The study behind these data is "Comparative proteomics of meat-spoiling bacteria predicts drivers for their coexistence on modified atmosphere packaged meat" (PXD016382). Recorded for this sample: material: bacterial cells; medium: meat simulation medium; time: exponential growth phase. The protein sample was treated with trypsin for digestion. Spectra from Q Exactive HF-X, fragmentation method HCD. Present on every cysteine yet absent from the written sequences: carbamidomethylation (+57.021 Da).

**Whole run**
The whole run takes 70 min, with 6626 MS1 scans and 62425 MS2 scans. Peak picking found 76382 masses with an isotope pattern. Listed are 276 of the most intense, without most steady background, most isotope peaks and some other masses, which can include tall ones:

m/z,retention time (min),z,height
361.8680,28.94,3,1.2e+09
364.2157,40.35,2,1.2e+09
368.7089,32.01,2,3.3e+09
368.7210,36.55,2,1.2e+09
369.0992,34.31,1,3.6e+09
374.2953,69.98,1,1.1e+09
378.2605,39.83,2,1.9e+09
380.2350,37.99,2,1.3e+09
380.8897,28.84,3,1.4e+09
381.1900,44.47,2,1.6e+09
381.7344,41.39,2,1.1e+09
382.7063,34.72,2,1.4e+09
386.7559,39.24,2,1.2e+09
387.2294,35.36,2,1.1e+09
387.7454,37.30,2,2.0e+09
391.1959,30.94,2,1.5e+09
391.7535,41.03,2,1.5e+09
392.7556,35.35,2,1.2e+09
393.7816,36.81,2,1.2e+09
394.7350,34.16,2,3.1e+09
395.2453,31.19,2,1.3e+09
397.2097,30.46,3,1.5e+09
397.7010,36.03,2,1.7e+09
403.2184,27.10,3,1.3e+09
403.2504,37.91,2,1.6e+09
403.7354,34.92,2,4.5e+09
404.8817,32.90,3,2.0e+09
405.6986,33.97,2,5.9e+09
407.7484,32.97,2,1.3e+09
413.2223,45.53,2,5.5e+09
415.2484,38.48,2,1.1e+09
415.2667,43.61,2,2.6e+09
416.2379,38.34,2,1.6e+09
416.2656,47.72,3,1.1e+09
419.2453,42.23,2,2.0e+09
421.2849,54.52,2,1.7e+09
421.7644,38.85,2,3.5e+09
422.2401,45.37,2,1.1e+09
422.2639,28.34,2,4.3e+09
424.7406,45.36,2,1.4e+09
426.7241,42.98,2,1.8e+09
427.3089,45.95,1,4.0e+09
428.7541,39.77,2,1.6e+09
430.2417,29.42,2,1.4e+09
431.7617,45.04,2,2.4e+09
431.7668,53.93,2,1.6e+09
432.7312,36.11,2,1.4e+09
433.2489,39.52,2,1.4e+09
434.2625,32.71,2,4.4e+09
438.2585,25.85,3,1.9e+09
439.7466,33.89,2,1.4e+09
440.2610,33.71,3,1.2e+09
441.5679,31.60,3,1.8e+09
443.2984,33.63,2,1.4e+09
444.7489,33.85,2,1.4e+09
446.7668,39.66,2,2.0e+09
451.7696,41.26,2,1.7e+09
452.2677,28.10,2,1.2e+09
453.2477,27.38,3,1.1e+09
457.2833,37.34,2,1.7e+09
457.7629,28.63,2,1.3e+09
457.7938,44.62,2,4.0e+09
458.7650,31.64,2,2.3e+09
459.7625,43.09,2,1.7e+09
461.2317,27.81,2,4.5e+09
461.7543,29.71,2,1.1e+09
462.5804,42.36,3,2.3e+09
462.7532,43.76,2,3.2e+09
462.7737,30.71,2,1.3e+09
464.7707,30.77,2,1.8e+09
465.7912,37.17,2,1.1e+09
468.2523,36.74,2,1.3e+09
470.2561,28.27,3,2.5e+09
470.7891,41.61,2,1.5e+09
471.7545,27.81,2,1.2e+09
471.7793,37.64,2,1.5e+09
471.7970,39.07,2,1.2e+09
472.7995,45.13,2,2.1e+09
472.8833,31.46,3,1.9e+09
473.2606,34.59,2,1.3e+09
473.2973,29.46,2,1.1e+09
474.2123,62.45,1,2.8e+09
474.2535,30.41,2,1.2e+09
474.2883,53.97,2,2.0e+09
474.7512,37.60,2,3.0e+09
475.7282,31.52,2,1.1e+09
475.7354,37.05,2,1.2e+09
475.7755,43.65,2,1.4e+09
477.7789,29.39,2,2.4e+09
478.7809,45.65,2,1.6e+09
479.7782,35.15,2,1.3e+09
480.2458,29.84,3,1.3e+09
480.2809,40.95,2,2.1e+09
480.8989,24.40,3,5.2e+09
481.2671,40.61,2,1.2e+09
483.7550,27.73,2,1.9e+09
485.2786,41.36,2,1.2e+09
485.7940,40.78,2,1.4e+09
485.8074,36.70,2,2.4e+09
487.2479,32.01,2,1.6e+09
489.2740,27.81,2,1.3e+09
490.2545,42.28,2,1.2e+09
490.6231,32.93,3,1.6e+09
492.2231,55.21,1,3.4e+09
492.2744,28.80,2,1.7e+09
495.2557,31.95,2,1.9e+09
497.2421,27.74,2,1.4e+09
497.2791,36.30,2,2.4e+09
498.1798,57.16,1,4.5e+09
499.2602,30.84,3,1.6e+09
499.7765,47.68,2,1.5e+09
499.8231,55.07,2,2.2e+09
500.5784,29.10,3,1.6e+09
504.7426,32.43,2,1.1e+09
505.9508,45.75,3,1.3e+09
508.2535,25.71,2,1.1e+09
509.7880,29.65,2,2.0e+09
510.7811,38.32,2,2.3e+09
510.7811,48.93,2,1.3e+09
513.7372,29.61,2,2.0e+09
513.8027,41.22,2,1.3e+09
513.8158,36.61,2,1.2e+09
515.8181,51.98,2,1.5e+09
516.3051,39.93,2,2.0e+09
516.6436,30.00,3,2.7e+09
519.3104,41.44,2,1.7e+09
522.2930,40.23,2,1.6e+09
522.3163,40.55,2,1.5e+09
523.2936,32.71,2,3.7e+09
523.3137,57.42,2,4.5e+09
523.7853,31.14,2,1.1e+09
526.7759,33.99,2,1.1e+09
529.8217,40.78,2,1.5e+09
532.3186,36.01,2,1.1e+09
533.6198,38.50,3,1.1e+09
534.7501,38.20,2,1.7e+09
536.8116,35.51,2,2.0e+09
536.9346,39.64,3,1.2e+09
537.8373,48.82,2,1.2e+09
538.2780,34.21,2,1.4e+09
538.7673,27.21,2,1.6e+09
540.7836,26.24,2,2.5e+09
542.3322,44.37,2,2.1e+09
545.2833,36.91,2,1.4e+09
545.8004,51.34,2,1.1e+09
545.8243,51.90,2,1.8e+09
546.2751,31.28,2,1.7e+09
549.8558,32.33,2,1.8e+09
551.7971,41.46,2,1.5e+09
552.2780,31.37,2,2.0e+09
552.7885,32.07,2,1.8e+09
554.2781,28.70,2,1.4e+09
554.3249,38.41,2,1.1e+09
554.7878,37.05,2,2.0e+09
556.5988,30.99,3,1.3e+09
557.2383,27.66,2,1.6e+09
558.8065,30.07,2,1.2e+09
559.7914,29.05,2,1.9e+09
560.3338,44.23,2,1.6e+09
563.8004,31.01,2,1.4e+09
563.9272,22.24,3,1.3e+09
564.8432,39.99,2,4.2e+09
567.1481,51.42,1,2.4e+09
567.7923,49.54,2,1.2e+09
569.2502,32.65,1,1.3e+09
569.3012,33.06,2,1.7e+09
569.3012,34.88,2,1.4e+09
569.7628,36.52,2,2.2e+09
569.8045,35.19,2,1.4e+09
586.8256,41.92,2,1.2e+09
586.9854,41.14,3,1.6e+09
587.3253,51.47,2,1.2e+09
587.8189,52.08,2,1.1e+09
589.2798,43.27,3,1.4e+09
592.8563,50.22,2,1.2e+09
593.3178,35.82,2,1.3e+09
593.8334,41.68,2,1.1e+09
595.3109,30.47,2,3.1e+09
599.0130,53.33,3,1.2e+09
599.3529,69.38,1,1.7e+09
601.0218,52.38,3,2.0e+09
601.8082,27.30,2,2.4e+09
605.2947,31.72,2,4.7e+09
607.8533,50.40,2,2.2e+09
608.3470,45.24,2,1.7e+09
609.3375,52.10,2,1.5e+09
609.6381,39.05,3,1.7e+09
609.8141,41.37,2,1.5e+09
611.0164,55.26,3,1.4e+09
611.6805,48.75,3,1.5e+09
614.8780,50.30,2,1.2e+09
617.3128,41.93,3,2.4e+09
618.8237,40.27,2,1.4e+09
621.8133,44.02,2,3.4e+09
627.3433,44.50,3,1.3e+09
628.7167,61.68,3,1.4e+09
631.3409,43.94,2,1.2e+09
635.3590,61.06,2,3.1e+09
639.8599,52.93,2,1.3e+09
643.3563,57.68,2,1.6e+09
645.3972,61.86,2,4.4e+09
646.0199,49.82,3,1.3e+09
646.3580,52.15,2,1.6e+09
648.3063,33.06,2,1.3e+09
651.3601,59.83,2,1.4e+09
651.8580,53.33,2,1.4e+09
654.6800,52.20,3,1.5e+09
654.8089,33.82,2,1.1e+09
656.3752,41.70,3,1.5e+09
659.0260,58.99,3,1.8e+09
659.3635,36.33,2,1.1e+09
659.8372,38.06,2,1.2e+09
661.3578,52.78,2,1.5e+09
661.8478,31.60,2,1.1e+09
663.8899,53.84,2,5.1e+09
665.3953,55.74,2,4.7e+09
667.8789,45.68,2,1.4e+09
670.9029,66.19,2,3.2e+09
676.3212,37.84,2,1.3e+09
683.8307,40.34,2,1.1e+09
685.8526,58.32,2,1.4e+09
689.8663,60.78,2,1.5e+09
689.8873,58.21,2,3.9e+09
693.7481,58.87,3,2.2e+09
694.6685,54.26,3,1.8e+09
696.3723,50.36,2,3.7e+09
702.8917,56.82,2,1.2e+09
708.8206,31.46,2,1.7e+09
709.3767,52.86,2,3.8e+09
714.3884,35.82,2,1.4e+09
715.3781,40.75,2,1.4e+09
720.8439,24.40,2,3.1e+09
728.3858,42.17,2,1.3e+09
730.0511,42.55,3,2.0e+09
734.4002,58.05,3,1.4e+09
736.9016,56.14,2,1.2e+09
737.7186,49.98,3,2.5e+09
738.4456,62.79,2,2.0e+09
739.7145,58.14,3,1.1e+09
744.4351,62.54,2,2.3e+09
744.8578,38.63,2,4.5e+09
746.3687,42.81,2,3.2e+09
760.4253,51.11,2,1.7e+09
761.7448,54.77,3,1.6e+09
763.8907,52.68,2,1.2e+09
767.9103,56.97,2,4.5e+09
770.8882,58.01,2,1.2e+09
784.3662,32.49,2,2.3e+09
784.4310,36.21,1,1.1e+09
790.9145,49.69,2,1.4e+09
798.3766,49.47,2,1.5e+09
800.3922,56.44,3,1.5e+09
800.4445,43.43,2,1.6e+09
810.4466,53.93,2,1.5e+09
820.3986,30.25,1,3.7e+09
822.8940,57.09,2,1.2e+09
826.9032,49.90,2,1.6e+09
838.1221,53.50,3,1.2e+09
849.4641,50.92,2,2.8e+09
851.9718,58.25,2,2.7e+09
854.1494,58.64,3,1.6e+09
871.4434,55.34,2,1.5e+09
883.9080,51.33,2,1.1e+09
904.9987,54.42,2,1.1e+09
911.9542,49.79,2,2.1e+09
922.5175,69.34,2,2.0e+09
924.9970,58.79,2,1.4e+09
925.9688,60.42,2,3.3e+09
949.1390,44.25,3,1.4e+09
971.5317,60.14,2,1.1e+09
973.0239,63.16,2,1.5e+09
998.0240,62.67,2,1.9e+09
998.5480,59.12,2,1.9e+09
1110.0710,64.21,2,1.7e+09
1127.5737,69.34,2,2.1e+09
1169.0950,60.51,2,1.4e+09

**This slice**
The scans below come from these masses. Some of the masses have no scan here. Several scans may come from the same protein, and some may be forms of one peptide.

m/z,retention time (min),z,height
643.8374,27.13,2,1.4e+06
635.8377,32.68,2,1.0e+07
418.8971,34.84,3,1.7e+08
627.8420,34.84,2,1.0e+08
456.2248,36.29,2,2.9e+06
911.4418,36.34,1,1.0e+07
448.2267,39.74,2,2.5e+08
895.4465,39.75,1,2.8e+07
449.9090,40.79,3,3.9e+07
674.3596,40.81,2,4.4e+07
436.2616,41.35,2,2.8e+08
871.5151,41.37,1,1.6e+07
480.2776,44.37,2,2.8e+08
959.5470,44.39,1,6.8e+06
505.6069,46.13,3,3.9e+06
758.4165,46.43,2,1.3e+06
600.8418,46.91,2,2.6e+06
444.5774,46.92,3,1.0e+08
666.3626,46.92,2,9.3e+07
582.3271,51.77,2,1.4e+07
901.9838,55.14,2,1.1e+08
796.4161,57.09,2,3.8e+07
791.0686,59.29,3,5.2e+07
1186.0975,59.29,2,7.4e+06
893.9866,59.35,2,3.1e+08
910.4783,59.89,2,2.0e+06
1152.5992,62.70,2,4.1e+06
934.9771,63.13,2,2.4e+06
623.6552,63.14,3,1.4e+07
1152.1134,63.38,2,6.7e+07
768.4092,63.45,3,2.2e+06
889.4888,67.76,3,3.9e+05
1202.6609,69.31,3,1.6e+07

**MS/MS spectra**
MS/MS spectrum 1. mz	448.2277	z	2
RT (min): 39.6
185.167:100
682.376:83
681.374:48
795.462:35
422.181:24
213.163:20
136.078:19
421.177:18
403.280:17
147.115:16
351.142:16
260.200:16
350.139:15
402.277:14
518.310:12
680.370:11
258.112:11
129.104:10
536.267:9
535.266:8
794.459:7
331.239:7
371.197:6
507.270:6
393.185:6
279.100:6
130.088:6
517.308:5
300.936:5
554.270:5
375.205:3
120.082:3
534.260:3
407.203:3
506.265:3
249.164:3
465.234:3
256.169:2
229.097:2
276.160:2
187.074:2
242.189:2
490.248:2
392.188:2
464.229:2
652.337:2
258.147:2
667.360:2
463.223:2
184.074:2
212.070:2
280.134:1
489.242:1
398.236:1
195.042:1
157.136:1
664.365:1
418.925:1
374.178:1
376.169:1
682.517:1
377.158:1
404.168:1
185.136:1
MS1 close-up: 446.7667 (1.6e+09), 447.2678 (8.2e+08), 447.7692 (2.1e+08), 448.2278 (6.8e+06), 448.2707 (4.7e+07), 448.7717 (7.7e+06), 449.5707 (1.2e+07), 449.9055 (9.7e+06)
Likeliest peptide: NNIFMEK (fairly confident, 90%)
Source protein: Tyrosine decarboxylase (tdc, A0AAW9K3Z8)
Marked peaks: F immonium at 120.082, y1-H2O+ at 129.104, y1-NH3+ at 130.088, y1+ at 147.115, b2-NH3+ at 212.070, b2+ at 229.097, y2-H2O+ at 258.147, y2+ at 276.160, y3+ at 407.203, y4-H2O+ at 536.267, y4+ at 554.270, y5+ at 667.360
Apparently also in the isolation window: VLYDAAIK (2+, m/z 446.77): b2+ at 213.163, y2+ at 260.200, y3+ at 331.239, y4+ at 402.277, y5+ at 517.308, y6+ at 680.370

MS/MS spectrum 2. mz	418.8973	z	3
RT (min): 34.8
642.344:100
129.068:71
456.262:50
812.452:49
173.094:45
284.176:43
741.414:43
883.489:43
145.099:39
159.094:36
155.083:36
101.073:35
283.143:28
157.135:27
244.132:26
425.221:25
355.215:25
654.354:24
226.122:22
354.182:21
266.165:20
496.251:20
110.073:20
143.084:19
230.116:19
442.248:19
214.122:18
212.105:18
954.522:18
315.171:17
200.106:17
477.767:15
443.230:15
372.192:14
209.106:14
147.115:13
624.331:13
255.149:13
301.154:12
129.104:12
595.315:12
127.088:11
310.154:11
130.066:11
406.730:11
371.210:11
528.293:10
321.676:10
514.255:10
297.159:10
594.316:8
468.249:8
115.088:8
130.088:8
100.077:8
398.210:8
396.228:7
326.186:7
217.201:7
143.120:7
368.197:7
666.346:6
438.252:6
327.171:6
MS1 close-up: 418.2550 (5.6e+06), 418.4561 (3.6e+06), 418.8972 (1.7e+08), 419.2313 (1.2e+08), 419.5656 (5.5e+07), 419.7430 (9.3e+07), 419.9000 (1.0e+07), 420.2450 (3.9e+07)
Likeliest peptide: AGATAAAVWTAHK (confident, 99%)
Source protein: Tyrosine decarboxylase (tdc, A0AAW9K3Z8)
Marked peaks: a2+ at 101.073, H immonium at 110.073, int(AA-CO) at 115.088, b2+ at 129.068, y1-H2O+ at 129.104, y1-NH3+ at 130.088, int(AA) at 143.084, int(AT-CO) at 145.099, y1+ at 147.115, int(AT-H2O) at 155.083, W immonium at 159.094, int(AT) at 173.094, b3+ at 200.106, int(AH) at 209.106, int(GAT-H2O) at 212.105, int(AAA) at 214.122, int(ATA-H2O) at 226.122, int(GAT) at 230.116, int(ATA) at 244.132, y2-H2O+ at 266.165, b4-H2O+ at 283.143, y2+ at 284.176, b4+ at 301.154, int(TAH) at 310.154, int(ATAA) at 315.171, y5++ at 321.676, b5-H2O+ at 354.182, y3+ at 355.215, y6++ at 371.210, b5+ at 372.192, y7++ at 406.730, b6-H2O+ at 425.221, y4-H2O+ at 438.252, y8++ at 442.248, b6+ at 443.230, y4+ at 456.262, y9++ at 477.767, y10++ at 528.293, y5-H2O+ at 624.331, y5+ at 642.344, y6+ at 741.414, y7+ at 812.452, y8+ at 883.489, y9+ at 954.522

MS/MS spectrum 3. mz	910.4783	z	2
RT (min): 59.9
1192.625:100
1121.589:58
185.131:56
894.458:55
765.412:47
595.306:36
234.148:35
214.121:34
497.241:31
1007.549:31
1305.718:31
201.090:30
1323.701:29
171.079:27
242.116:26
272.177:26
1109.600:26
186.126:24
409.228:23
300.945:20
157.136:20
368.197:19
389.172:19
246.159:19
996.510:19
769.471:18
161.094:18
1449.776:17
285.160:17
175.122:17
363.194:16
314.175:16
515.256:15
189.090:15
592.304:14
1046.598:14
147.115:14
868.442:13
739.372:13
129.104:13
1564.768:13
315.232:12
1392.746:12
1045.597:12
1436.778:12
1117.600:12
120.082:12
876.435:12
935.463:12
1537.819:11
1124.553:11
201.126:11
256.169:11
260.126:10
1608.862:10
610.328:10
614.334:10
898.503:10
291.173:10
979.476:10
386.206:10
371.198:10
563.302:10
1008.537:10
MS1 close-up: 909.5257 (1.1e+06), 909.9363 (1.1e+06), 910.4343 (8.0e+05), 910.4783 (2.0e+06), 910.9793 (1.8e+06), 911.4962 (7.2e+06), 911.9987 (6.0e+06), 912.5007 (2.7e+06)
Likeliest peptide: IAADGSIANLEGLWYAR (confident, 99%)
Source protein: Tyrosine decarboxylase (tdc, A0AAW9K3Z8)
Marked peaks: a2+ at 157.136, y1+ at 175.122, b2+ at 185.131, int(SI) at 201.126, y2+ at 246.159, b3+ at 256.169, b4+ at 371.198, int(SIAN) at 386.206, y3+ at 409.228, b6-H2O+ at 497.241, b6+ at 515.256, y4+ at 595.306, b7-H2O+ at 610.328, y6+ at 765.412, y7+ at 894.458, y8+ at 1007.549, y9+ at 1121.589, y10+ at 1192.625, y11+ at 1305.718, y12+ at 1392.746, y13+ at 1449.776

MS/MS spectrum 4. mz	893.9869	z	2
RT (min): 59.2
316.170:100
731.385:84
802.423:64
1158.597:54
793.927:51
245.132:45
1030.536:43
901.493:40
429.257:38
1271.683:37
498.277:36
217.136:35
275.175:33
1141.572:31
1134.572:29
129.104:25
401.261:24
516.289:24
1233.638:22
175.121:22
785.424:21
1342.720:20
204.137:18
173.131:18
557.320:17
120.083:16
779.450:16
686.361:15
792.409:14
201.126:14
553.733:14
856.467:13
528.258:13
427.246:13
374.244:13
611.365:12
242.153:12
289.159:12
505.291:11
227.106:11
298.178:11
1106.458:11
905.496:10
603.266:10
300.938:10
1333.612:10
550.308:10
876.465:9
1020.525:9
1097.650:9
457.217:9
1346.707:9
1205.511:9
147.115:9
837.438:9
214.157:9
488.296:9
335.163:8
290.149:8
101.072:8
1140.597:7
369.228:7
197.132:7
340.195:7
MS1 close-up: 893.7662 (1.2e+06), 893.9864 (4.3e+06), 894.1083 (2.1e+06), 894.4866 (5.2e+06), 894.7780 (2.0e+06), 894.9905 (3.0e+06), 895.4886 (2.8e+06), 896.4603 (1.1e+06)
Likeliest peptide: SLPFAIQEVAPEMVAGK (confident, 99%)
Source protein: Tyrosine decarboxylase (tdc, A0AAW9K3Z8)
Marked peaks: Q immonium at 101.072, F immonium at 120.083, y1-H2O+ at 129.104, y1+ at 147.115, a2+ at 173.131, b2+ at 201.126, y2+ at 204.137, int(IQ-CO) at 214.157, int(PF-CO) at 217.136, int(PE) at 227.106, int(IQ) at 242.153, int(PF) at 245.132, y3+ at 275.175, b3+ at 298.178, int(PFA) at 316.170, y4+ at 374.244, int(LPFA) at 429.257, int(PEMV) at 457.217, a5+ at 488.296, b5-H2O+ at 498.277, y5+ at 505.291, b5+ at 516.289, int(PEMVA) at 528.258, b6-H2O+ at 611.365, int(PFAIQE) at 686.361, y7+ at 731.385, y15++ at 793.927, y8+ at 802.423, y9+ at 901.493, y10+ at 1030.536, y11-H2O+ at 1140.597, y11-NH3+ at 1141.572, y11+ at 1158.597, y12+ at 1271.683, y13+ at 1342.720

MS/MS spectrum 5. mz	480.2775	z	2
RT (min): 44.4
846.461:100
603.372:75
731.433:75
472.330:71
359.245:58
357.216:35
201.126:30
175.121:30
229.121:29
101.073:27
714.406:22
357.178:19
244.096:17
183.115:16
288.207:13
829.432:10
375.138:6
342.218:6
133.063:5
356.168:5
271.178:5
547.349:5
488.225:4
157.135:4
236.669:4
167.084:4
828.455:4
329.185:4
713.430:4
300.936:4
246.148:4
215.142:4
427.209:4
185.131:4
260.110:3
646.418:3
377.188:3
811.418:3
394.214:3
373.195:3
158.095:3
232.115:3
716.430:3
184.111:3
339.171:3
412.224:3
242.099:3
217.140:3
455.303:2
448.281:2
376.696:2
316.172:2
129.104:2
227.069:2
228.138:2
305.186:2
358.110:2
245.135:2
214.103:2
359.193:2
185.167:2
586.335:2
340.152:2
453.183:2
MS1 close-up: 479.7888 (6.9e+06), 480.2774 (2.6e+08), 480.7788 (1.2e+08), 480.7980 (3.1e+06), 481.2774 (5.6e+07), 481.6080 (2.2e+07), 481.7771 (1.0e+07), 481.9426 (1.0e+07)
Likeliest peptide: IDQMIALR (confident, 99%)
Source protein: Tyrosine decarboxylase (tdc, A0AAW9K3Z8)
Marked peaks: Q immonium at 101.073, int(IA-CO) at 157.135, y1-NH3+ at 158.095, y1+ at 175.121, int(IA) at 185.131, a2+ at 201.126, int(MI-CO) at 217.140, b2+ at 229.121, int(QM-CO) at 232.115, y4++ at 236.669, int(DQ) at 244.096, int(MI) at 245.135, int(QM) at 260.110, y2-NH3+ at 271.178, y2+ at 288.207, int(MIA) at 316.172, a3+ at 329.185, b3-H2O+ at 339.171, b3-NH3+ at 340.152, y3-NH3+ at 342.218, b3+ at 357.178, y3+ at 359.245, int(QMI) at 373.195, int(DQM) at 375.138, y4-NH3+ at 455.303, y4+ at 472.330, b4+ at 488.225, y5+ at 603.372, y6-NH3+ at 714.406, y6+ at 731.433, y7-H2O+ at 828.455, y7-NH3+ at 829.432, y7+ at 846.461

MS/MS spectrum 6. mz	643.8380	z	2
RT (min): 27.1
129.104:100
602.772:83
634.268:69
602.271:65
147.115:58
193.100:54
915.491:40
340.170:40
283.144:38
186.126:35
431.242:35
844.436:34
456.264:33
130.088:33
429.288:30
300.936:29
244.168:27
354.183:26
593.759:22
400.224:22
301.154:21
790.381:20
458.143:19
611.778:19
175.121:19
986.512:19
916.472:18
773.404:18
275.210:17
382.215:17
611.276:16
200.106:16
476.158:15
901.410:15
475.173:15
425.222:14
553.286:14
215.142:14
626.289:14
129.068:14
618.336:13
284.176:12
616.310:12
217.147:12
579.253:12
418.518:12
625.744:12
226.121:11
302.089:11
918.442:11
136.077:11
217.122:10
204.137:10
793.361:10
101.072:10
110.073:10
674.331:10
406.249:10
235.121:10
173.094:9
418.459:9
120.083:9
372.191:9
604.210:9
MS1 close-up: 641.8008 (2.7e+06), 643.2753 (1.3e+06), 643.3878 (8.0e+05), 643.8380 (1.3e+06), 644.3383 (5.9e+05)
Against scan 2, the neutral mass is about 31.99 Da heavier. Recurring here: that scan's b2+, b3+, b4+, b5+, y1+, y2+ and y4+. Shifted by that mass: scan 2's y5+ to 674.331, y6+ to 773.404, y7+ to 844.436, y8+ to 915.491, y9+ to 986.512.
Likeliest peptide: AGATAAAVW[Dioxidation]TAHK (fairly confident, 90%)
Source protein: Tyrosine decarboxylase (tdc, A0AAW9K3Z8)
Marked peaks: a2+ at 101.072, H immonium at 110.073, b2+ at 129.068, y1-H2O+ at 129.104, y1-NH3+ at 130.088, y1+ at 147.115, b3+ at 200.106, b4-H2O+ at 283.144, y2+ at 284.176, b4+ at 301.154, b5-H2O+ at 354.183, b5+ at 372.191, b6-H2O+ at 425.222, y4+ at 456.264, y5+ at 674.331, y6+ at 773.404, y7+ at 844.436, y8+ at 915.491, y9+ at 986.512

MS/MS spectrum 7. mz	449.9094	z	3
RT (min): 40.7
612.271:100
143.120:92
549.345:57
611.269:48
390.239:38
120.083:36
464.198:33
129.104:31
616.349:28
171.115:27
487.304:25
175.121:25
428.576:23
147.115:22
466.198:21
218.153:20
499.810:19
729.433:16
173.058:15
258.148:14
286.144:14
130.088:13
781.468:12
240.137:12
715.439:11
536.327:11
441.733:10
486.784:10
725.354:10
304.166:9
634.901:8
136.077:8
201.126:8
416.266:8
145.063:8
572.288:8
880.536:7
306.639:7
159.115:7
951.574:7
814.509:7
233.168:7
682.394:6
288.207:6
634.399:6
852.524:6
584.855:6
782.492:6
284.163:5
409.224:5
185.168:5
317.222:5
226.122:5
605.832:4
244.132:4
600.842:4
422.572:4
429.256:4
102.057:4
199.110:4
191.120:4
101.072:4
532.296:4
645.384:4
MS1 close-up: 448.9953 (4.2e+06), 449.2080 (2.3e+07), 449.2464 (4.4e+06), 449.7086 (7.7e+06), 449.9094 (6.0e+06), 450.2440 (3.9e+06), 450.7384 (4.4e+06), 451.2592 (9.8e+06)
Likeliest peptide: M[Oxidation]DIDKLEAQIR (fairly confident, 90%)
Source protein: Tyrosine decarboxylase (tdc, A0AAW9K3Z8)
Marked peaks: Q immonium at 101.072, E immonium at 102.057, y1+ at 175.121, y2+ at 288.207, y3+ at 416.266, precursor-CH4SO+++ at 428.576, y8++ at 486.784, y4+ at 487.304, y10++ at 600.842, y5+ at 616.349, y6+ at 729.433

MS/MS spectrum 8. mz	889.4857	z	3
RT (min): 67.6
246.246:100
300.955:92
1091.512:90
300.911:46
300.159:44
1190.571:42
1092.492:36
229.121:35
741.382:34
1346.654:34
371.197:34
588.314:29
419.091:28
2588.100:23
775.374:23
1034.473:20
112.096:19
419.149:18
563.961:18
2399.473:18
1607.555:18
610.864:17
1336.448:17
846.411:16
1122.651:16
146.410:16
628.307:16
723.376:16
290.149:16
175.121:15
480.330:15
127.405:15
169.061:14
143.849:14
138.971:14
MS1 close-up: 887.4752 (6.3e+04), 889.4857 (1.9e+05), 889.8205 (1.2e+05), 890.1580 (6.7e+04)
Likeliest peptide: DLAAQEIPILGVVGVVGSTEEGQIDR as its M+1 isotope (confident, 99%)
Source protein: Tyrosine decarboxylase (tdc, A0AAW9K3Z8)
Marked peaks: y1+ at 175.121, b2+ at 229.121, y2+ at 290.149, b3+ at 300.159, b4+ at 371.197, y5+ at 588.314, b6+ at 628.307, y14++ at 723.376, b7+ at 741.382, y7+ at 846.411, y9+ at 1034.473, y10+ at 1091.512, y11+ at 1190.571, y13+ at 1346.654

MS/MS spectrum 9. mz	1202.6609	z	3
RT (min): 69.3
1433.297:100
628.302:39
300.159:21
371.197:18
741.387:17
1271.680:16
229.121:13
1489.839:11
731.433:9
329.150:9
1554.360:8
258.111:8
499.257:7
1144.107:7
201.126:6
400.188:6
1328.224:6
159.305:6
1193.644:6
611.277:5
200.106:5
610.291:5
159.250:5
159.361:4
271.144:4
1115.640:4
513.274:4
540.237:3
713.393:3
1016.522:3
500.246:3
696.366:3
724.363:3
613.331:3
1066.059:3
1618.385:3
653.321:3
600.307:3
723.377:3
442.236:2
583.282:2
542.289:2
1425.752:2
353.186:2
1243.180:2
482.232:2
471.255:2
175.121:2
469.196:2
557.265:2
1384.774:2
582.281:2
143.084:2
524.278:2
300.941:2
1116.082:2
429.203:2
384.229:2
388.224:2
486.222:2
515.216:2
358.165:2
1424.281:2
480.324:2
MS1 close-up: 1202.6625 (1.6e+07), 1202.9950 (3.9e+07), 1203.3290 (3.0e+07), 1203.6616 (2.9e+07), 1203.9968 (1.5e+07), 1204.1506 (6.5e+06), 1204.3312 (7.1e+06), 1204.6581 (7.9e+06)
Likeliest peptide: DLAAQEIPILGVVGVVGSTEEGQIDRIDQMIALR (confident, 99%)
Source protein: Tyrosine decarboxylase (tdc, A0AAW9K3Z8)
Marked peaks: int(AA) at 143.084, y1+ at 175.121, int(AQ) at 200.106, a2+ at 201.126, b2+ at 229.121, int(QE) at 258.111, int(AAQ) at 271.144, b3+ at 300.159, int(AQE) at 329.150, b4-H2O+ at 353.186, b4+ at 371.197, int(LAAQ) at 384.229, int(AAQE) at 400.188, int(AQEI) at 442.236, int(PILGV) at 480.324, b5-NH3+ at 482.232, b5+ at 499.257, a6+ at 600.307, b6-H2O+ at 610.291, b6-NH3+ at 611.277, b6+ at 628.302, a7+ at 713.393, b7-H2O+ at 723.377, b7-NH3+ at 724.363, y6+ at 731.433, b7+ at 741.387, y18++ at 1016.522, y19++ at 1066.059, y9+ at 1115.640, y21++ at 1144.107, y22++ at 1193.644, y23++ at 1243.180, y24++ at 1271.680, y25++ at 1328.224, y26++ at 1384.774, y27-H2O++ at 1424.281, y27++ at 1433.297, y28++ at 1489.839, y29++ at 1554.360, y30++ at 1618.385

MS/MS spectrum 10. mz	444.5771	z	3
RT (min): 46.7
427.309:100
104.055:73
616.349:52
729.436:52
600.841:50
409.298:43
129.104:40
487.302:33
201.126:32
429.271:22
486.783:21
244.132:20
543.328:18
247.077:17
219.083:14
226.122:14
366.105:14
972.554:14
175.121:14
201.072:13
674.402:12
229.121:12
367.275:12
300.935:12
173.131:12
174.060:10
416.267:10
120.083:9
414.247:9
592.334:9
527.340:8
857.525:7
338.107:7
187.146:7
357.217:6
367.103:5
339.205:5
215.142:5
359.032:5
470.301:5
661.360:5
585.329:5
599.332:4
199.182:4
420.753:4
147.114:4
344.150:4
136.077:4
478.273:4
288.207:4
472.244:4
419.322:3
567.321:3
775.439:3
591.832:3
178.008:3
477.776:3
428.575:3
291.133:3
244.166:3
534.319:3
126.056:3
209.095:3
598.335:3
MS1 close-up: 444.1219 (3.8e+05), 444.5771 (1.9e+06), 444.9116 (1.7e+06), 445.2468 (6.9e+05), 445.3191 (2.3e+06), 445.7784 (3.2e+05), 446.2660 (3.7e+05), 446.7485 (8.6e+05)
Relative to scan 7, this peptide measures about 16.00 Da lighter. Recurring here: scan 7's y1+, y2+, y3+, y4+, y5+, y6+, y8++ and y10++.
Likeliest peptide: MDIDKLEAQIR (confident, 99%)
Source protein: Tyrosine decarboxylase (tdc, A0AAW9K3Z8)
Marked peaks: M immonium at 104.055, y1+ at 175.121, int(DI-CO) at 201.126, a2+ at 219.083, int(DI) at 229.121, int(DK) at 244.132, b2+ at 247.077, y2+ at 288.207, int(DID) at 344.150, int(IDK) at 357.217, y3+ at 416.267, y7-NH3++ at 420.753, y7++ at 429.271, int(IDKL) at 470.301, int(DIDK) at 472.244, y8-H2O++ at 477.776, y8-NH3++ at 478.273, y8++ at 486.783, y4+ at 487.302, y9-H2O++ at 534.319, y9++ at 543.328, y10-H2O++ at 591.832, y10-NH3++ at 592.334, y5-H2O+ at 598.335, y10++ at 600.841, y5+ at 616.349, y6+ at 729.436, y7+ at 857.525, y8+ at 972.554

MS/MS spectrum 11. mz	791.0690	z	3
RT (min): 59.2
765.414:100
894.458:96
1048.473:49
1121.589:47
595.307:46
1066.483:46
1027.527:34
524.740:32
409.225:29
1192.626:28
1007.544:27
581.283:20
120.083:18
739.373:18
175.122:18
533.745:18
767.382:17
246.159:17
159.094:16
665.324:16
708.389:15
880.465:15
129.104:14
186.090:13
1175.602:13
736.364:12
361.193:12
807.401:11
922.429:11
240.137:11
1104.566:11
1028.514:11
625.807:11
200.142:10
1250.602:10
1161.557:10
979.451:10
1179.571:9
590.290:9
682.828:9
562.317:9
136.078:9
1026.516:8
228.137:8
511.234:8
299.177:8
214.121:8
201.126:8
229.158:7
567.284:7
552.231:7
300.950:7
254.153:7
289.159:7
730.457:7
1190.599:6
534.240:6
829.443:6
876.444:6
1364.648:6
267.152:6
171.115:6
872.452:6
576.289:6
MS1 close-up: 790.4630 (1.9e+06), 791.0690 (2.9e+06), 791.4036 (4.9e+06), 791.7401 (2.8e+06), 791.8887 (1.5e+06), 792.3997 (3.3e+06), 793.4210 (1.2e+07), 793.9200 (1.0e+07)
Compared with scan 3, this peptide measures about 551.24 Da heavier. Recurring here: that scan's y2+, y3+, y4+, y6+, y7+, y8+, y9+ and y10+. Shifted by that mass: scan 3's b2+ to 736.364 (b7+ here), b3+ to 807.401 (b8+ here), b4+ to 922.429 (b9+ here), b6+ to 1066.483 (b11+ here).
Likeliest peptide: NGWGHIAADGSIANLEGLWYAR (confident, 99%)
Source protein: Tyrosine decarboxylase (tdc, A0AAW9K3Z8)
Marked peaks: Y immonium at 136.078, W immonium at 159.094, int(GL) at 171.115, y1+ at 175.122, int(AN) at 186.090, int(NL-CO) at 200.142, int(SI) at 201.126, int(NL) at 228.137, y2+ at 246.159, int(IAN) at 299.177, y3+ at 409.225, b11-H2O++ at 524.740, b11++ at 533.745, b12-H2O++ at 581.283, b12++ at 590.290, y4+ at 595.307, b13++ at 625.807, b6+ at 665.324, b14++ at 682.828, y5+ at 708.389, b7+ at 736.364, b15++ at 739.373, y6+ at 765.414, b8+ at 807.401, y7-H2O+ at 876.444, y7+ at 894.458, b9+ at 922.429, b10+ at 979.451, y8+ at 1007.544, b11-H2O+ at 1048.473, b11+ at 1066.483, y9-NH3+ at 1104.566, y9+ at 1121.589, b12-H2O+ at 1161.557, y10-NH3+ at 1175.602, b12+ at 1179.571, y10+ at 1192.626, b13+ at 1250.602, b14+ at 1364.648

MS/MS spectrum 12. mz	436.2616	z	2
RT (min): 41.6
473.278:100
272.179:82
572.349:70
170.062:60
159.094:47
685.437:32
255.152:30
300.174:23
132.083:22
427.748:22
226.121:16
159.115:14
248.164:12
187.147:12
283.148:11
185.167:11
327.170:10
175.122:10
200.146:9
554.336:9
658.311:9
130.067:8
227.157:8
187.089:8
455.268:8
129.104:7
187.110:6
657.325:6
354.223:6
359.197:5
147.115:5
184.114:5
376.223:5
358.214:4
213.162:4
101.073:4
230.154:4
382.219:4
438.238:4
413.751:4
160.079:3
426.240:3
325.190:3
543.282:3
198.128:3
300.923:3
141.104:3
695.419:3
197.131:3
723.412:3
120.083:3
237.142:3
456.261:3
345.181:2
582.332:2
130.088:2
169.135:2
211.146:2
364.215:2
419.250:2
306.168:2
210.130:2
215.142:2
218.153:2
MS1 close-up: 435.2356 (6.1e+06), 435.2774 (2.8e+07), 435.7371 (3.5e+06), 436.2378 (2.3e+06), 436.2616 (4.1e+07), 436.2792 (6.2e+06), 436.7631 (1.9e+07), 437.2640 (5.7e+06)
Likeliest peptide: WIVPQTK (confident, 99%)
Source protein: Tyrosine decarboxylase (tdc, A0AAW9K3Z8)
Marked peaks: Q immonium at 101.073, y1-H2O+ at 129.104, y1-NH3+ at 130.088, y1+ at 147.115, W immonium at 159.094, int(VP-CO) at 169.135, int(IV-CO) at 185.167, int(VP) at 197.131, int(PQ-CO) at 198.128, int(IV) at 213.162, int(PQ) at 226.121, y2-H2O+ at 230.154, y4++ at 237.142, y2+ at 248.164, a2+ at 272.179, b2+ at 300.174, int(VPQ) at 325.190, int(PQT) at 327.170, y3-H2O+ at 358.214, y3-NH3+ at 359.197, y3+ at 376.223, int(VPQT) at 426.240, precursor-NH3++ at 427.748, y4-H2O+ at 455.268, y4+ at 473.278, y5-H2O+ at 554.336, y5+ at 572.349, y6+ at 685.437

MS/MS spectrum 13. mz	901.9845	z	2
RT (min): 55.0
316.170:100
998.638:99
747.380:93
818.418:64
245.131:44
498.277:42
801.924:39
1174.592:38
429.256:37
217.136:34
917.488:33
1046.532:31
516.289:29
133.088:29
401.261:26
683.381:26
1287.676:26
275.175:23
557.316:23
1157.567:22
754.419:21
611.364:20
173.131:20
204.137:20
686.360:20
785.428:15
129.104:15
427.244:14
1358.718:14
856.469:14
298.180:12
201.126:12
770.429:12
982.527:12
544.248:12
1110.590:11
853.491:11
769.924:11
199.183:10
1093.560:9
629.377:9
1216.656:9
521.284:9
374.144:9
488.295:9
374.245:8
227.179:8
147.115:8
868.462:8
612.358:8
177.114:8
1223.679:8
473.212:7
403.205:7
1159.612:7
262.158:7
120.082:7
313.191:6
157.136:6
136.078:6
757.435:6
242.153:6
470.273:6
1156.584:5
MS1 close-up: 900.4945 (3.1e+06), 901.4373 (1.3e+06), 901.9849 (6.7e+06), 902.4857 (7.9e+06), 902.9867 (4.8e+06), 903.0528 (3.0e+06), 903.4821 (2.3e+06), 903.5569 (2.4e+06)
Against scan 4, this peptide measures about 16.00 Da heavier. The peaks in common include scan 4's b2+, b3+, b5+, y1+, y2+, y3+ and y4+. Moved by the same mass: scan 4's y5+ to 521.284, y7+ to 747.380, y8+ to 818.418, y9+ to 917.488, y10+ to 1046.532.
Likeliest peptide: SLPFAIQEVAPEM[Oxidation]VAGK (confident, 99%)
Source protein: Tyrosine decarboxylase (tdc, A0AAW9K3Z8)
Marked peaks: F immonium at 120.082, y1-H2O+ at 129.104, y1+ at 147.115, a2+ at 173.131, b2+ at 201.126, y2+ at 204.137, int(PF-CO) at 217.136, int(IQ) at 242.153, int(PF) at 245.131, y3+ at 275.175, b3+ at 298.180, int(AIQ) at 313.191, int(PFA) at 316.170, int(PEM[Oxidation]) at 374.144, y4+ at 374.245, b4-H2O+ at 427.244, int(LPFA) at 429.256, int(PEM[Oxidation]V) at 473.212, a5+ at 488.295, b5-H2O+ at 498.277, b5+ at 516.289, y5+ at 521.284, int(PEM[Oxidation]VA) at 544.248, int(PFAIQ) at 557.316, b6-H2O+ at 611.364, b6+ at 629.377, y7-CH4SO+ at 683.381, int(PFAIQE) at 686.360, y7+ at 747.380, y8-CH4SO+ at 754.419, b7+ at 757.435, y15-CH4SO++ at 769.924, y15-CH4SO++ isotope at 770.429, y15++ at 801.924, y8+ at 818.418, y9-CH4SO+ at 853.491, b8-H2O+ at 868.462, y9+ at 917.488, y10-CH4SO+ at 982.527, y10+ at 1046.532, y11-CH4SO+ at 1110.590, y11-H2O+ at 1156.584, y11-NH3+ at 1157.567, y11+ at 1174.592, y12-CH4SO+ at 1223.679, y12+ at 1287.676, y13+ at 1358.718

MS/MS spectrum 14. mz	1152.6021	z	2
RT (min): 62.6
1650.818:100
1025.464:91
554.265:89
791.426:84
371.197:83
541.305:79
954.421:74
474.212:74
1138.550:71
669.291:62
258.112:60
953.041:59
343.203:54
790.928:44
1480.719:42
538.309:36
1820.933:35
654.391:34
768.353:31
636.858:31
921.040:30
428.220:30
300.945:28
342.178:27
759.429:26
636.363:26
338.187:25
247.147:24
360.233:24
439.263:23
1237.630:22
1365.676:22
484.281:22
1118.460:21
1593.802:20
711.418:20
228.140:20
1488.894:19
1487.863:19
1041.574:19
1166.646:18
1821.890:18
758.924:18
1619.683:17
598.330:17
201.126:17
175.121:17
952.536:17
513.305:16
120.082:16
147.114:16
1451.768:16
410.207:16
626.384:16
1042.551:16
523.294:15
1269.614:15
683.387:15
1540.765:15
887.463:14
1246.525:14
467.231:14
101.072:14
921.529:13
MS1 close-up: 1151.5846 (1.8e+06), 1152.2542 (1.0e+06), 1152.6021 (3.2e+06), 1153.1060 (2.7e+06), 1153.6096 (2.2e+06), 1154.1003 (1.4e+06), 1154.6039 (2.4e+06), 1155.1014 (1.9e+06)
Likeliest peptide: AADIIGIGLDQVIAGEVN[Deamidated]SEYR (confident, 99%)
Source protein: Tyrosine decarboxylase (tdc, A0AAW9K3Z8)
Marked peaks: Q immonium at 101.072, y1+ at 175.121, b3+ at 258.112, y2+ at 338.187, a4+ at 343.203, b4+ at 371.197, y3+ at 467.231, b5+ at 484.281, a6+ at 513.305, b6-H2O+ at 523.294, b6+ at 541.305, y4+ at 554.265, b7+ at 654.391, y5+ at 669.291, b8+ at 711.418, y6+ at 768.353, y8+ at 954.421, y9+ at 1025.464, y10+ at 1138.550, b12+ at 1166.646, y11+ at 1237.630, y12+ at 1365.676, y13+ at 1480.719, y14+ at 1593.802, y15+ at 1650.818, y17+ at 1820.933

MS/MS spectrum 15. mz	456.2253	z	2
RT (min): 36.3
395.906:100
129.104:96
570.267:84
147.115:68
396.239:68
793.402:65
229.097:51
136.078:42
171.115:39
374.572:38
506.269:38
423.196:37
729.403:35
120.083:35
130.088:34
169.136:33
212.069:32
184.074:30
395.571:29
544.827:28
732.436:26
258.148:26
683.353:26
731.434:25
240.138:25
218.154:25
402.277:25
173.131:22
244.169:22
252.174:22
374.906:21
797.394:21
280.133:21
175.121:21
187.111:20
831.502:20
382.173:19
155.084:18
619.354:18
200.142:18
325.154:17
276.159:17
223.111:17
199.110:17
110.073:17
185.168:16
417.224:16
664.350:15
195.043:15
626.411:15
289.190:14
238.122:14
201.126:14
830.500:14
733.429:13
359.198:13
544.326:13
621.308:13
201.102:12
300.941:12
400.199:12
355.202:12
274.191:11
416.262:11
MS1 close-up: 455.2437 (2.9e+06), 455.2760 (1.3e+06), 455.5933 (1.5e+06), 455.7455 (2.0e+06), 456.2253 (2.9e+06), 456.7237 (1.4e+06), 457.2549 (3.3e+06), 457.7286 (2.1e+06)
Compared with scan 1, this peptide measures about 16.00 Da heavier. Shared peaks include scan 1's b2+, y1+ and y2+. Moved by the same mass: scan 1's y3+ to 423.196, y4+ to 570.267, y5+ to 683.353.
Likeliest peptide: NNIFM[Oxidation]EK (confident, 99%)
Source protein: Tyrosine decarboxylase (tdc, A0AAW9K3Z8)
Marked peaks: F immonium at 120.083, y1-H2O+ at 129.104, y1-NH3+ at 130.088, y1+ at 147.115, a2+ at 201.102, b2-NH3+ at 212.069, b2+ at 229.097, y2-H2O+ at 258.148, y2+ at 276.159, b3-NH3+ at 325.154, y3-CH4SO+ at 359.198, y3+ at 423.196, y4-CH4SO+ at 506.269, y4+ at 570.267, y5-CH4SO+ at 619.354, y5+ at 683.353, y6+ at 797.394

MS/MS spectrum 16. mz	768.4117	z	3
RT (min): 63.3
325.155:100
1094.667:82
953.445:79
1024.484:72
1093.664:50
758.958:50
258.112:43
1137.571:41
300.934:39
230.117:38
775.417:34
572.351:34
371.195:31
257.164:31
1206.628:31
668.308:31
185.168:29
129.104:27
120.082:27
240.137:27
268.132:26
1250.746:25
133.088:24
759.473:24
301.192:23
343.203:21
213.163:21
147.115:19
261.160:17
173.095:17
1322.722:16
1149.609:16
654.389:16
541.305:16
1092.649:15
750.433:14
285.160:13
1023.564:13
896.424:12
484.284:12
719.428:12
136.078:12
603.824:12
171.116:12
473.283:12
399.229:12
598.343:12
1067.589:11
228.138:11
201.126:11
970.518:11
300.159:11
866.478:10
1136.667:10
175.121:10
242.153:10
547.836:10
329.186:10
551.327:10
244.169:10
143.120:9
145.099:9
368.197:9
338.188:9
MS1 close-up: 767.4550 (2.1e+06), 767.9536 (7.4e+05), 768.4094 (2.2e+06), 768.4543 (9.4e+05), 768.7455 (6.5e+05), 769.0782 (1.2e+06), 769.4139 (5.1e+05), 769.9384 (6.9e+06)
Relative to scan 14, this peptide measures about 0.98 Da lighter. Shared peaks include that scan's b3+, b4+, b5+, b6+, b7+, y1+ and y2+. Moved by the same mass: scan 14's y5+ to 668.308, y8+ to 953.445, y9+ to 1024.484, y10+ to 1137.571.
Likeliest peptide: AADIIGIGLDQVIAGEVNSEYR (confident, 99%)
Source protein: Tyrosine decarboxylase (tdc, A0AAW9K3Z8)
Marked peaks: Y immonium at 136.078, y1+ at 175.121, int(GIG) at 228.138, a3+ at 230.117, int(IAG) at 242.153, b3+ at 258.112, int(ADI) at 300.159, y2+ at 338.188, a4+ at 343.203, b4+ at 371.195, int(DIIG) at 399.229, b5+ at 484.284, b6+ at 541.305, b7+ at 654.389, y5+ at 668.308, y7+ at 896.424, y8+ at 953.445, y19++ at 1023.564, y9+ at 1024.484, b11+ at 1067.589, y10+ at 1137.571

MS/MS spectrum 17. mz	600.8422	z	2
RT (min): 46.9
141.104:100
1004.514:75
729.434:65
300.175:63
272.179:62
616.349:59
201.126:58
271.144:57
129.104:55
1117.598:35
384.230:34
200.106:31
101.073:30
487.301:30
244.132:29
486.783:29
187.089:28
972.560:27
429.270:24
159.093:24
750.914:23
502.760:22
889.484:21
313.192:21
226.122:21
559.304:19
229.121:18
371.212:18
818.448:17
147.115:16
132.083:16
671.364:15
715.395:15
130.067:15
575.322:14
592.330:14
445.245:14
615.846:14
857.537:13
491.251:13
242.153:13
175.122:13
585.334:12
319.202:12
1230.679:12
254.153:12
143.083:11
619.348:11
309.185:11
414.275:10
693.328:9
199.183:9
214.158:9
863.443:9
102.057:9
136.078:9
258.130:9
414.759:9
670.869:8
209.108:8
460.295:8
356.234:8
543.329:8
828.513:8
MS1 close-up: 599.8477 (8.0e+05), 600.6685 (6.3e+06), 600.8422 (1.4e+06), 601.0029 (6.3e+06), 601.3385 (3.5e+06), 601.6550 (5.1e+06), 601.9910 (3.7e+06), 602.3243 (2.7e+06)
Relative to scan 10, this peptide measures about 131.04 Da lighter. The two peak together, so the shorter may have broken off the longer in the ion source. Recurring here: that scan's y4+, y5+, y6+, y7+, y7++, y8+, y8++ and y9++.
Likeliest peptide: DIDKLEAQIR (confident, 99%)
Source protein: Tyrosine decarboxylase (tdc, A0AAW9K3Z8)
Marked peaks: Q immonium at 101.073, E immonium at 102.057, y1+ at 175.122, a2+ at 201.126, b2+ at 229.121, int(AQI) at 313.192, y7++ at 429.270, y8++ at 486.783, y4+ at 487.301, y9++ at 543.329, b5+ at 585.334, precursor-NH3++ at 592.330, y5+ at 616.349, y6+ at 729.434, y7+ at 857.537, y8+ at 972.560

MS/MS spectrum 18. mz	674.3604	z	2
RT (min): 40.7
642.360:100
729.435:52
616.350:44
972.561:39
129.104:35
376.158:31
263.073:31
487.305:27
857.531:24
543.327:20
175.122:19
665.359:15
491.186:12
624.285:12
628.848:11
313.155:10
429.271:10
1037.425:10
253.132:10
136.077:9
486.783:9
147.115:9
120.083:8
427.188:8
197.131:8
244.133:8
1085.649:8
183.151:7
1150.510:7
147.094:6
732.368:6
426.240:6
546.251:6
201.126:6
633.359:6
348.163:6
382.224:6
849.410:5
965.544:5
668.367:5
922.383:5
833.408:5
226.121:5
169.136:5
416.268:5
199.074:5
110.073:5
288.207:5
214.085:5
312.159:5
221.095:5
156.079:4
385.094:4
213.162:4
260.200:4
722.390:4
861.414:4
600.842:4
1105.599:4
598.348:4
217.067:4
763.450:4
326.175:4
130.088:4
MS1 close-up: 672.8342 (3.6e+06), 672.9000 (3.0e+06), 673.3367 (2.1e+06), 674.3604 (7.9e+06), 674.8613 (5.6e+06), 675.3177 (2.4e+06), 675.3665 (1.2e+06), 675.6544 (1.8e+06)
The same neutral mass as scan 7, in a different charge state and at about the same time. Recurring here: that scan's y1+, y2+, y3+, y4+, y5+, y6+, y8++ and y10++.
Likeliest peptide: M[Oxidation]DIDKLEAQIR (confident, 99%)
Source protein: Tyrosine decarboxylase (tdc, A0AAW9K3Z8)
Marked peaks: y1+ at 175.122, b2-CH4SO+ at 199.074, int(DK) at 244.133, b2+ at 263.073, y2+ at 288.207, b3-CH4SO+ at 312.159, a3+ at 348.163, b3+ at 376.158, y3+ at 416.268, b4-CH4SO+ at 427.188, y7++ at 429.271, y8++ at 486.783, y4+ at 487.305, b4+ at 491.186, y9++ at 543.327, y10++ at 600.842, y5+ at 616.350, precursor-CH4SO++ at 642.360, precursor-H2O++ at 665.359, b6-CH4SO+ at 668.367, y6+ at 729.435, b6+ at 732.368, y7+ at 857.531, b7+ at 861.414, y8+ at 972.561, y9+ at 1085.649

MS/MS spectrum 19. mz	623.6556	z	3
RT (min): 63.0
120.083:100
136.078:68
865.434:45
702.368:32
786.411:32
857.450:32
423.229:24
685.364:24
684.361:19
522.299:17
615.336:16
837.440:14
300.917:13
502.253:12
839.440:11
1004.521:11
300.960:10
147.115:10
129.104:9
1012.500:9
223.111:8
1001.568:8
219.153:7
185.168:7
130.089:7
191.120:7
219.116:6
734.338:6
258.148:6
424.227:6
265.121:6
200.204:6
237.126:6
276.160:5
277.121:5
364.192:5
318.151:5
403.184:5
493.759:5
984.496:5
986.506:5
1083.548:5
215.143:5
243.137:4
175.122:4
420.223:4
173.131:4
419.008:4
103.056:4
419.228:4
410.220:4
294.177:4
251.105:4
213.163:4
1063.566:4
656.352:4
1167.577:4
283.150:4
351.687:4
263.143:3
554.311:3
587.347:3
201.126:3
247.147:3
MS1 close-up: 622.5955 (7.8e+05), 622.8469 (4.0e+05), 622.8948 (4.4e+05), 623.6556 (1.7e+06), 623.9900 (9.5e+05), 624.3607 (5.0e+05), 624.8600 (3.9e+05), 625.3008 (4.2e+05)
Likeliest peptide: MRDVISYFATYVFEK (confident, 99%)
Source protein: Tyrosine decarboxylase (tdc, A0AAW9K3Z8)
Marked peaks: F immonium at 120.083, y1-H2O+ at 129.104, y1-NH3+ at 130.089, Y immonium at 136.078, y1+ at 147.115, int(IS-CO) at 173.131, int(VI-CO) at 185.168, int(FA-CO) at 191.120, int(IS) at 201.126, int(VI) at 213.163, int(FA) at 219.116, int(VF-CO) at 219.153, int(SY-CO) at 223.111, int(TY-CO) at 237.126, int(VF) at 247.147, int(SY) at 251.105, y2-H2O+ at 258.148, int(YV) at 263.143, int(TY) at 265.121, y2+ at 276.160, int(FE) at 277.121, b6++ at 351.687, int(ISY) at 364.192, b3+ at 403.184, y7-H2O++ at 420.223, y3+ at 423.229, y8-H2O++ at 493.759, b4+ at 502.253, y4+ at 522.299, b5+ at 615.336, y11++ at 684.361, y5+ at 685.364, b6+ at 702.368, y6+ at 786.411, a7+ at 837.440, y7-H2O+ at 839.440, y7+ at 857.450, b7+ at 865.434, y8-H2O+ at 986.506, y8+ at 1004.521, b8+ at 1012.500, b9+ at 1083.548, y9+ at 1167.577

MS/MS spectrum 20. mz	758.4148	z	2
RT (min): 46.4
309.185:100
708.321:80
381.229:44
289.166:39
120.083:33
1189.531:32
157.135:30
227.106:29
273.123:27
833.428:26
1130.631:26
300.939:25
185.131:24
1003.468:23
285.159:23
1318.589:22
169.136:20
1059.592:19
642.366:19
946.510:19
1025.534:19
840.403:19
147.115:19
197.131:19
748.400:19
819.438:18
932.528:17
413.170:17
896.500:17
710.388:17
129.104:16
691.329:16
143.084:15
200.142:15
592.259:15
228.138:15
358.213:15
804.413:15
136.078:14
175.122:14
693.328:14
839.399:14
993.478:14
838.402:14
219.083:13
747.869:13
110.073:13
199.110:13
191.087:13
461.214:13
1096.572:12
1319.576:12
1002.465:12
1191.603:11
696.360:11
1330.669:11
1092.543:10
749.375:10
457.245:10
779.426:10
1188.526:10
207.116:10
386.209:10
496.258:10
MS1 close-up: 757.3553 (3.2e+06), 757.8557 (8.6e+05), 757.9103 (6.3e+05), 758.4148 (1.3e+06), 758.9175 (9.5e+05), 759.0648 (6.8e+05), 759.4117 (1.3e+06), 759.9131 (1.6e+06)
Likeliest peptide: AISFAESVTIDPHK as its M+1 isotope (fairly confident, 90%)
Source protein: Tyrosine decarboxylase (tdc, A0AAW9K3Z8)
Marked peaks: H immonium at 110.073, F immonium at 120.083, y1-H2O+ at 129.104, y1+ at 147.115, a2+ at 157.135, b2+ at 185.131, y3+ at 381.229, y4+ at 496.258, y6+ at 710.388, y8+ at 896.500, y9+ at 1025.534, y10+ at 1096.572, y12+ at 1330.669

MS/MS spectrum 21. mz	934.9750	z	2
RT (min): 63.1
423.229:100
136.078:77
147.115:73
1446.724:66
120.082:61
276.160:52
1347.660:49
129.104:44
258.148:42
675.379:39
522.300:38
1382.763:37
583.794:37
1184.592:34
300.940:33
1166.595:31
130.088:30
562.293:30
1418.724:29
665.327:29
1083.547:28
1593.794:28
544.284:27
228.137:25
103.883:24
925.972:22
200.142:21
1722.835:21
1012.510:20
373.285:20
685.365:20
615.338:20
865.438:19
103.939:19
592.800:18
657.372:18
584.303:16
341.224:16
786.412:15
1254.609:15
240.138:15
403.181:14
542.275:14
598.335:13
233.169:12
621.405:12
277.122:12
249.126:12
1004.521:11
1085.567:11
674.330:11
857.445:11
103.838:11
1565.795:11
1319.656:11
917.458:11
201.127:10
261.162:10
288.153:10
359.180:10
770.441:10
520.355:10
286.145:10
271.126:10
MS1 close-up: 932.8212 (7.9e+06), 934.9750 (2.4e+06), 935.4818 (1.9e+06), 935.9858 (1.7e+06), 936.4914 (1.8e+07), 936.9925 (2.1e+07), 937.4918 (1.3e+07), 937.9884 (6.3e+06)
The same neutral mass as scan 19, in a different charge state and at about the same time. Recurring here: that scan's y1+, y2+, y3+, y4+, y5+, y6+, y7+ and y8+.
Likeliest peptide: MRDVISYFATYVFEK (confident, 99%)
Source protein: Tyrosine decarboxylase (tdc, A0AAW9K3Z8)
Marked peaks: F immonium at 120.082, y1-H2O+ at 129.104, y1-NH3+ at 130.088, Y immonium at 136.078, y1+ at 147.115, int(IS) at 201.127, int(FE-CO) at 249.126, y2-H2O+ at 258.148, b2-NH3+ at 271.126, y2+ at 276.160, int(FE) at 277.122, b2+ at 288.153, b3+ at 403.181, y3+ at 423.229, y4+ at 522.300, b9++ at 542.275, b10-H2O++ at 583.794, y9++ at 584.303, b10++ at 592.800, b5+ at 615.338, b11-H2O++ at 665.327, b11++ at 674.330, y5+ at 685.365, y6+ at 786.412, y7+ at 857.445, b7+ at 865.438, precursor-H2O++ at 925.972, y8+ at 1004.521, b8+ at 1012.510, b9+ at 1083.547, b10-H2O+ at 1166.595, b10+ at 1184.592, y10+ at 1254.609, a11+ at 1319.656, b11+ at 1347.660, a12+ at 1418.724, b12+ at 1446.724, a13+ at 1565.795, b13+ at 1593.794, b14+ at 1722.835

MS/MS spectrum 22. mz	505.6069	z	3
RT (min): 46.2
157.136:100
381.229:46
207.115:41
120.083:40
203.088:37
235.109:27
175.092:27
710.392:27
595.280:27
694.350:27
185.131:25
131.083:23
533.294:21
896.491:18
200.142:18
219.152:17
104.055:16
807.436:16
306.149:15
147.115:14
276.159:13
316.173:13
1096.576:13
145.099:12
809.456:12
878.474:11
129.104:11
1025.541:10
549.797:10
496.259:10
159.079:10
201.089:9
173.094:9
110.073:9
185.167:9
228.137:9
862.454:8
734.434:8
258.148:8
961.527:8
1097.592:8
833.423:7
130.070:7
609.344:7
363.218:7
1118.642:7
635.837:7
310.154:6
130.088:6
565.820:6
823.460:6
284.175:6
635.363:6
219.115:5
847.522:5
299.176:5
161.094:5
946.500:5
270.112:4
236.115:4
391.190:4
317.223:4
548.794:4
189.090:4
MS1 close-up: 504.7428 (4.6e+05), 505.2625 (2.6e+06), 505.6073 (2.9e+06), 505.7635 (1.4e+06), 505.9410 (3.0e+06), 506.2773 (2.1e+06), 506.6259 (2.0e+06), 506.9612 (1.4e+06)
Likeliest peptide: AISFAESVTIDPHK (confident, 99%)
Source protein: Tyrosine decarboxylase (tdc, A0AAW9K3Z8)
Marked peaks: H immonium at 110.073, F immonium at 120.083, y1-H2O+ at 129.104, y1-NH3+ at 130.088, y1+ at 147.115, a2+ at 157.136, b2+ at 185.131, y2+ at 284.175, int(SFA) at 306.149, y3-H2O+ at 363.218, y3+ at 381.229, y4+ at 496.259, y10++ at 548.794, y5+ at 609.344, y6+ at 710.392, y7+ at 809.456, y8+ at 896.491, y9+ at 1025.541, y10+ at 1096.576
Apparently also in the isolation window: MAIVGFDEK (2+, m/z 505.26): b2+ at 203.088, y2+ at 276.159, b3+ at 316.173, y3+ at 391.190, y5+ at 595.280, y6+ at 694.350, y7+ at 807.436, y8+ at 878.474

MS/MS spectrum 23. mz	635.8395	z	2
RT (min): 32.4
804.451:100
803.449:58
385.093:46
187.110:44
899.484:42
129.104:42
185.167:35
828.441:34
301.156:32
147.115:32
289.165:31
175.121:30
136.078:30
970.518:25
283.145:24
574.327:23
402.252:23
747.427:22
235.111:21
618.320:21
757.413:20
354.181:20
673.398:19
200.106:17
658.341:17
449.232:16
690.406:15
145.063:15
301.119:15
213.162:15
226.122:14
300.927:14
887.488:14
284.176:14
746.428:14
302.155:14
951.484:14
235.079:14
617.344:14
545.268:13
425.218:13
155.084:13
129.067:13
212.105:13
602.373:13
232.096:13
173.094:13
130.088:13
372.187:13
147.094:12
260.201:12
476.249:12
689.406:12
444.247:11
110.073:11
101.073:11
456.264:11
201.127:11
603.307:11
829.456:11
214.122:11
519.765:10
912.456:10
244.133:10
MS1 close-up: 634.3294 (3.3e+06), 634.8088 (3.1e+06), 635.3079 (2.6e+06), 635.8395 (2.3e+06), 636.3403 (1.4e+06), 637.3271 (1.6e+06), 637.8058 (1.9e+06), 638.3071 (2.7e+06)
Against scan 2, the neutral mass is about 15.99 Da heavier. Recurring here: that scan's b2+, b3+, b4+, b5+, y1+, y2+ and y4+. Moved by the same mass: scan 2's y5+ to 658.341, y6+ to 757.413, y7+ to 828.441, y8+ to 899.484, y9+ to 970.518.
Likeliest peptide: AGATAAAVW[Oxidation]TAHK (fairly confident, 90%)
Source protein: Tyrosine decarboxylase (tdc, A0AAW9K3Z8)
Marked peaks: a2+ at 101.073, H immonium at 110.073, b2+ at 129.067, y1-H2O+ at 129.104, y1-NH3+ at 130.088, y1+ at 147.115, b3+ at 200.106, int(AAA) at 214.122, int(ATA-H2O) at 226.122, int(ATA) at 244.133, b4-H2O+ at 283.145, y2+ at 284.176, b4+ at 301.156, b5-H2O+ at 354.181, b5+ at 372.187, b6-H2O+ at 425.218, y4+ at 456.264, y5+ at 658.341, y6+ at 757.413, y7+ at 828.441, y8+ at 899.484, y9+ at 970.518

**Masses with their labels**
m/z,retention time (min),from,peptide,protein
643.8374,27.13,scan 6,AGATAAAVW[Dioxidation]TAHK,tdc
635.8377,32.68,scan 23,AGATAAAVW[Oxidation]TAHK,tdc
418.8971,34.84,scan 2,AGATAAAVWTAHK,tdc
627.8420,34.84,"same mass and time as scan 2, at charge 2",AGATAAAVWTAHK,tdc
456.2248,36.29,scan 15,NNIFM[Oxidation]EK,tdc
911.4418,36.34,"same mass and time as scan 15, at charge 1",NNIFM[Oxidation]EK,tdc
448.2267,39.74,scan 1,NNIFMEK,tdc
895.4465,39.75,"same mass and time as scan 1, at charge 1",NNIFMEK,tdc
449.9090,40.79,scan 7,M[Oxidation]DIDKLEAQIR,tdc
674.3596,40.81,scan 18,M[Oxidation]DIDKLEAQIR,tdc
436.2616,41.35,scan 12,WIVPQTK,tdc
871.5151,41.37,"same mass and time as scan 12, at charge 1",WIVPQTK,tdc
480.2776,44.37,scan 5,IDQMIALR,tdc
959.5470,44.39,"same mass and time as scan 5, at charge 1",IDQMIALR,tdc
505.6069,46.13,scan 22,AISFAESVTIDPHK,tdc
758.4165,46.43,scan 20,AISFAESVTIDPHK as its M+1 isotope,tdc
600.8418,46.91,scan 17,DIDKLEAQIR,tdc
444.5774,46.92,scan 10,MDIDKLEAQIR,tdc
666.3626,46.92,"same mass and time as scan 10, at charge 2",MDIDKLEAQIR,tdc
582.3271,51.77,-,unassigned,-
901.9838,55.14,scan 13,SLPFAIQEVAPEM[Oxidation]VAGK,tdc
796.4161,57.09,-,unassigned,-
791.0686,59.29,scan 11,NGWGHIAADGSIANLEGLWYAR,tdc
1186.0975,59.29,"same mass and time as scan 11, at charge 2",NGWGHIAADGSIANLEGLWYAR,tdc
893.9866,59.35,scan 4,SLPFAIQEVAPEMVAGK,tdc
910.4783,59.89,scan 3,IAADGSIANLEGLWYAR,tdc
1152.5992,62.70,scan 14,AADIIGIGLDQVIAGEVN[Deamidated]SEYR,tdc
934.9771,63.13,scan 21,MRDVISYFATYVFEK,tdc
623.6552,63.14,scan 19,MRDVISYFATYVFEK,tdc
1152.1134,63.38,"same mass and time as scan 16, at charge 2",AADIIGIGLDQVIAGEVNSEYR,tdc
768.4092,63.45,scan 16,AADIIGIGLDQVIAGEVNSEYR,tdc
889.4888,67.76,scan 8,DLAAQEIPILGVVGVVGSTEEGQIDR as its M+1 isotope,tdc
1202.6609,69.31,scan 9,DLAAQEIPILGVVGVVGSTEEGQIDRIDQMIALR,tdc

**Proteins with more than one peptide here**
- Scans 1, 2, 3, 4, 5, 6, 7, 8, 9, 10, 11, 12, 13, 14, 15, 16, 17, 18, 19, 20, 21, 22 and 23: 14 peptides of Tyrosine decarboxylase (tdc, A0AAW9K3Z8). These scans cover residues 148-169, 173-189, 233-239, 246-312, 358-364, 378-391, 409-423 and 441-453 of its 618 residues.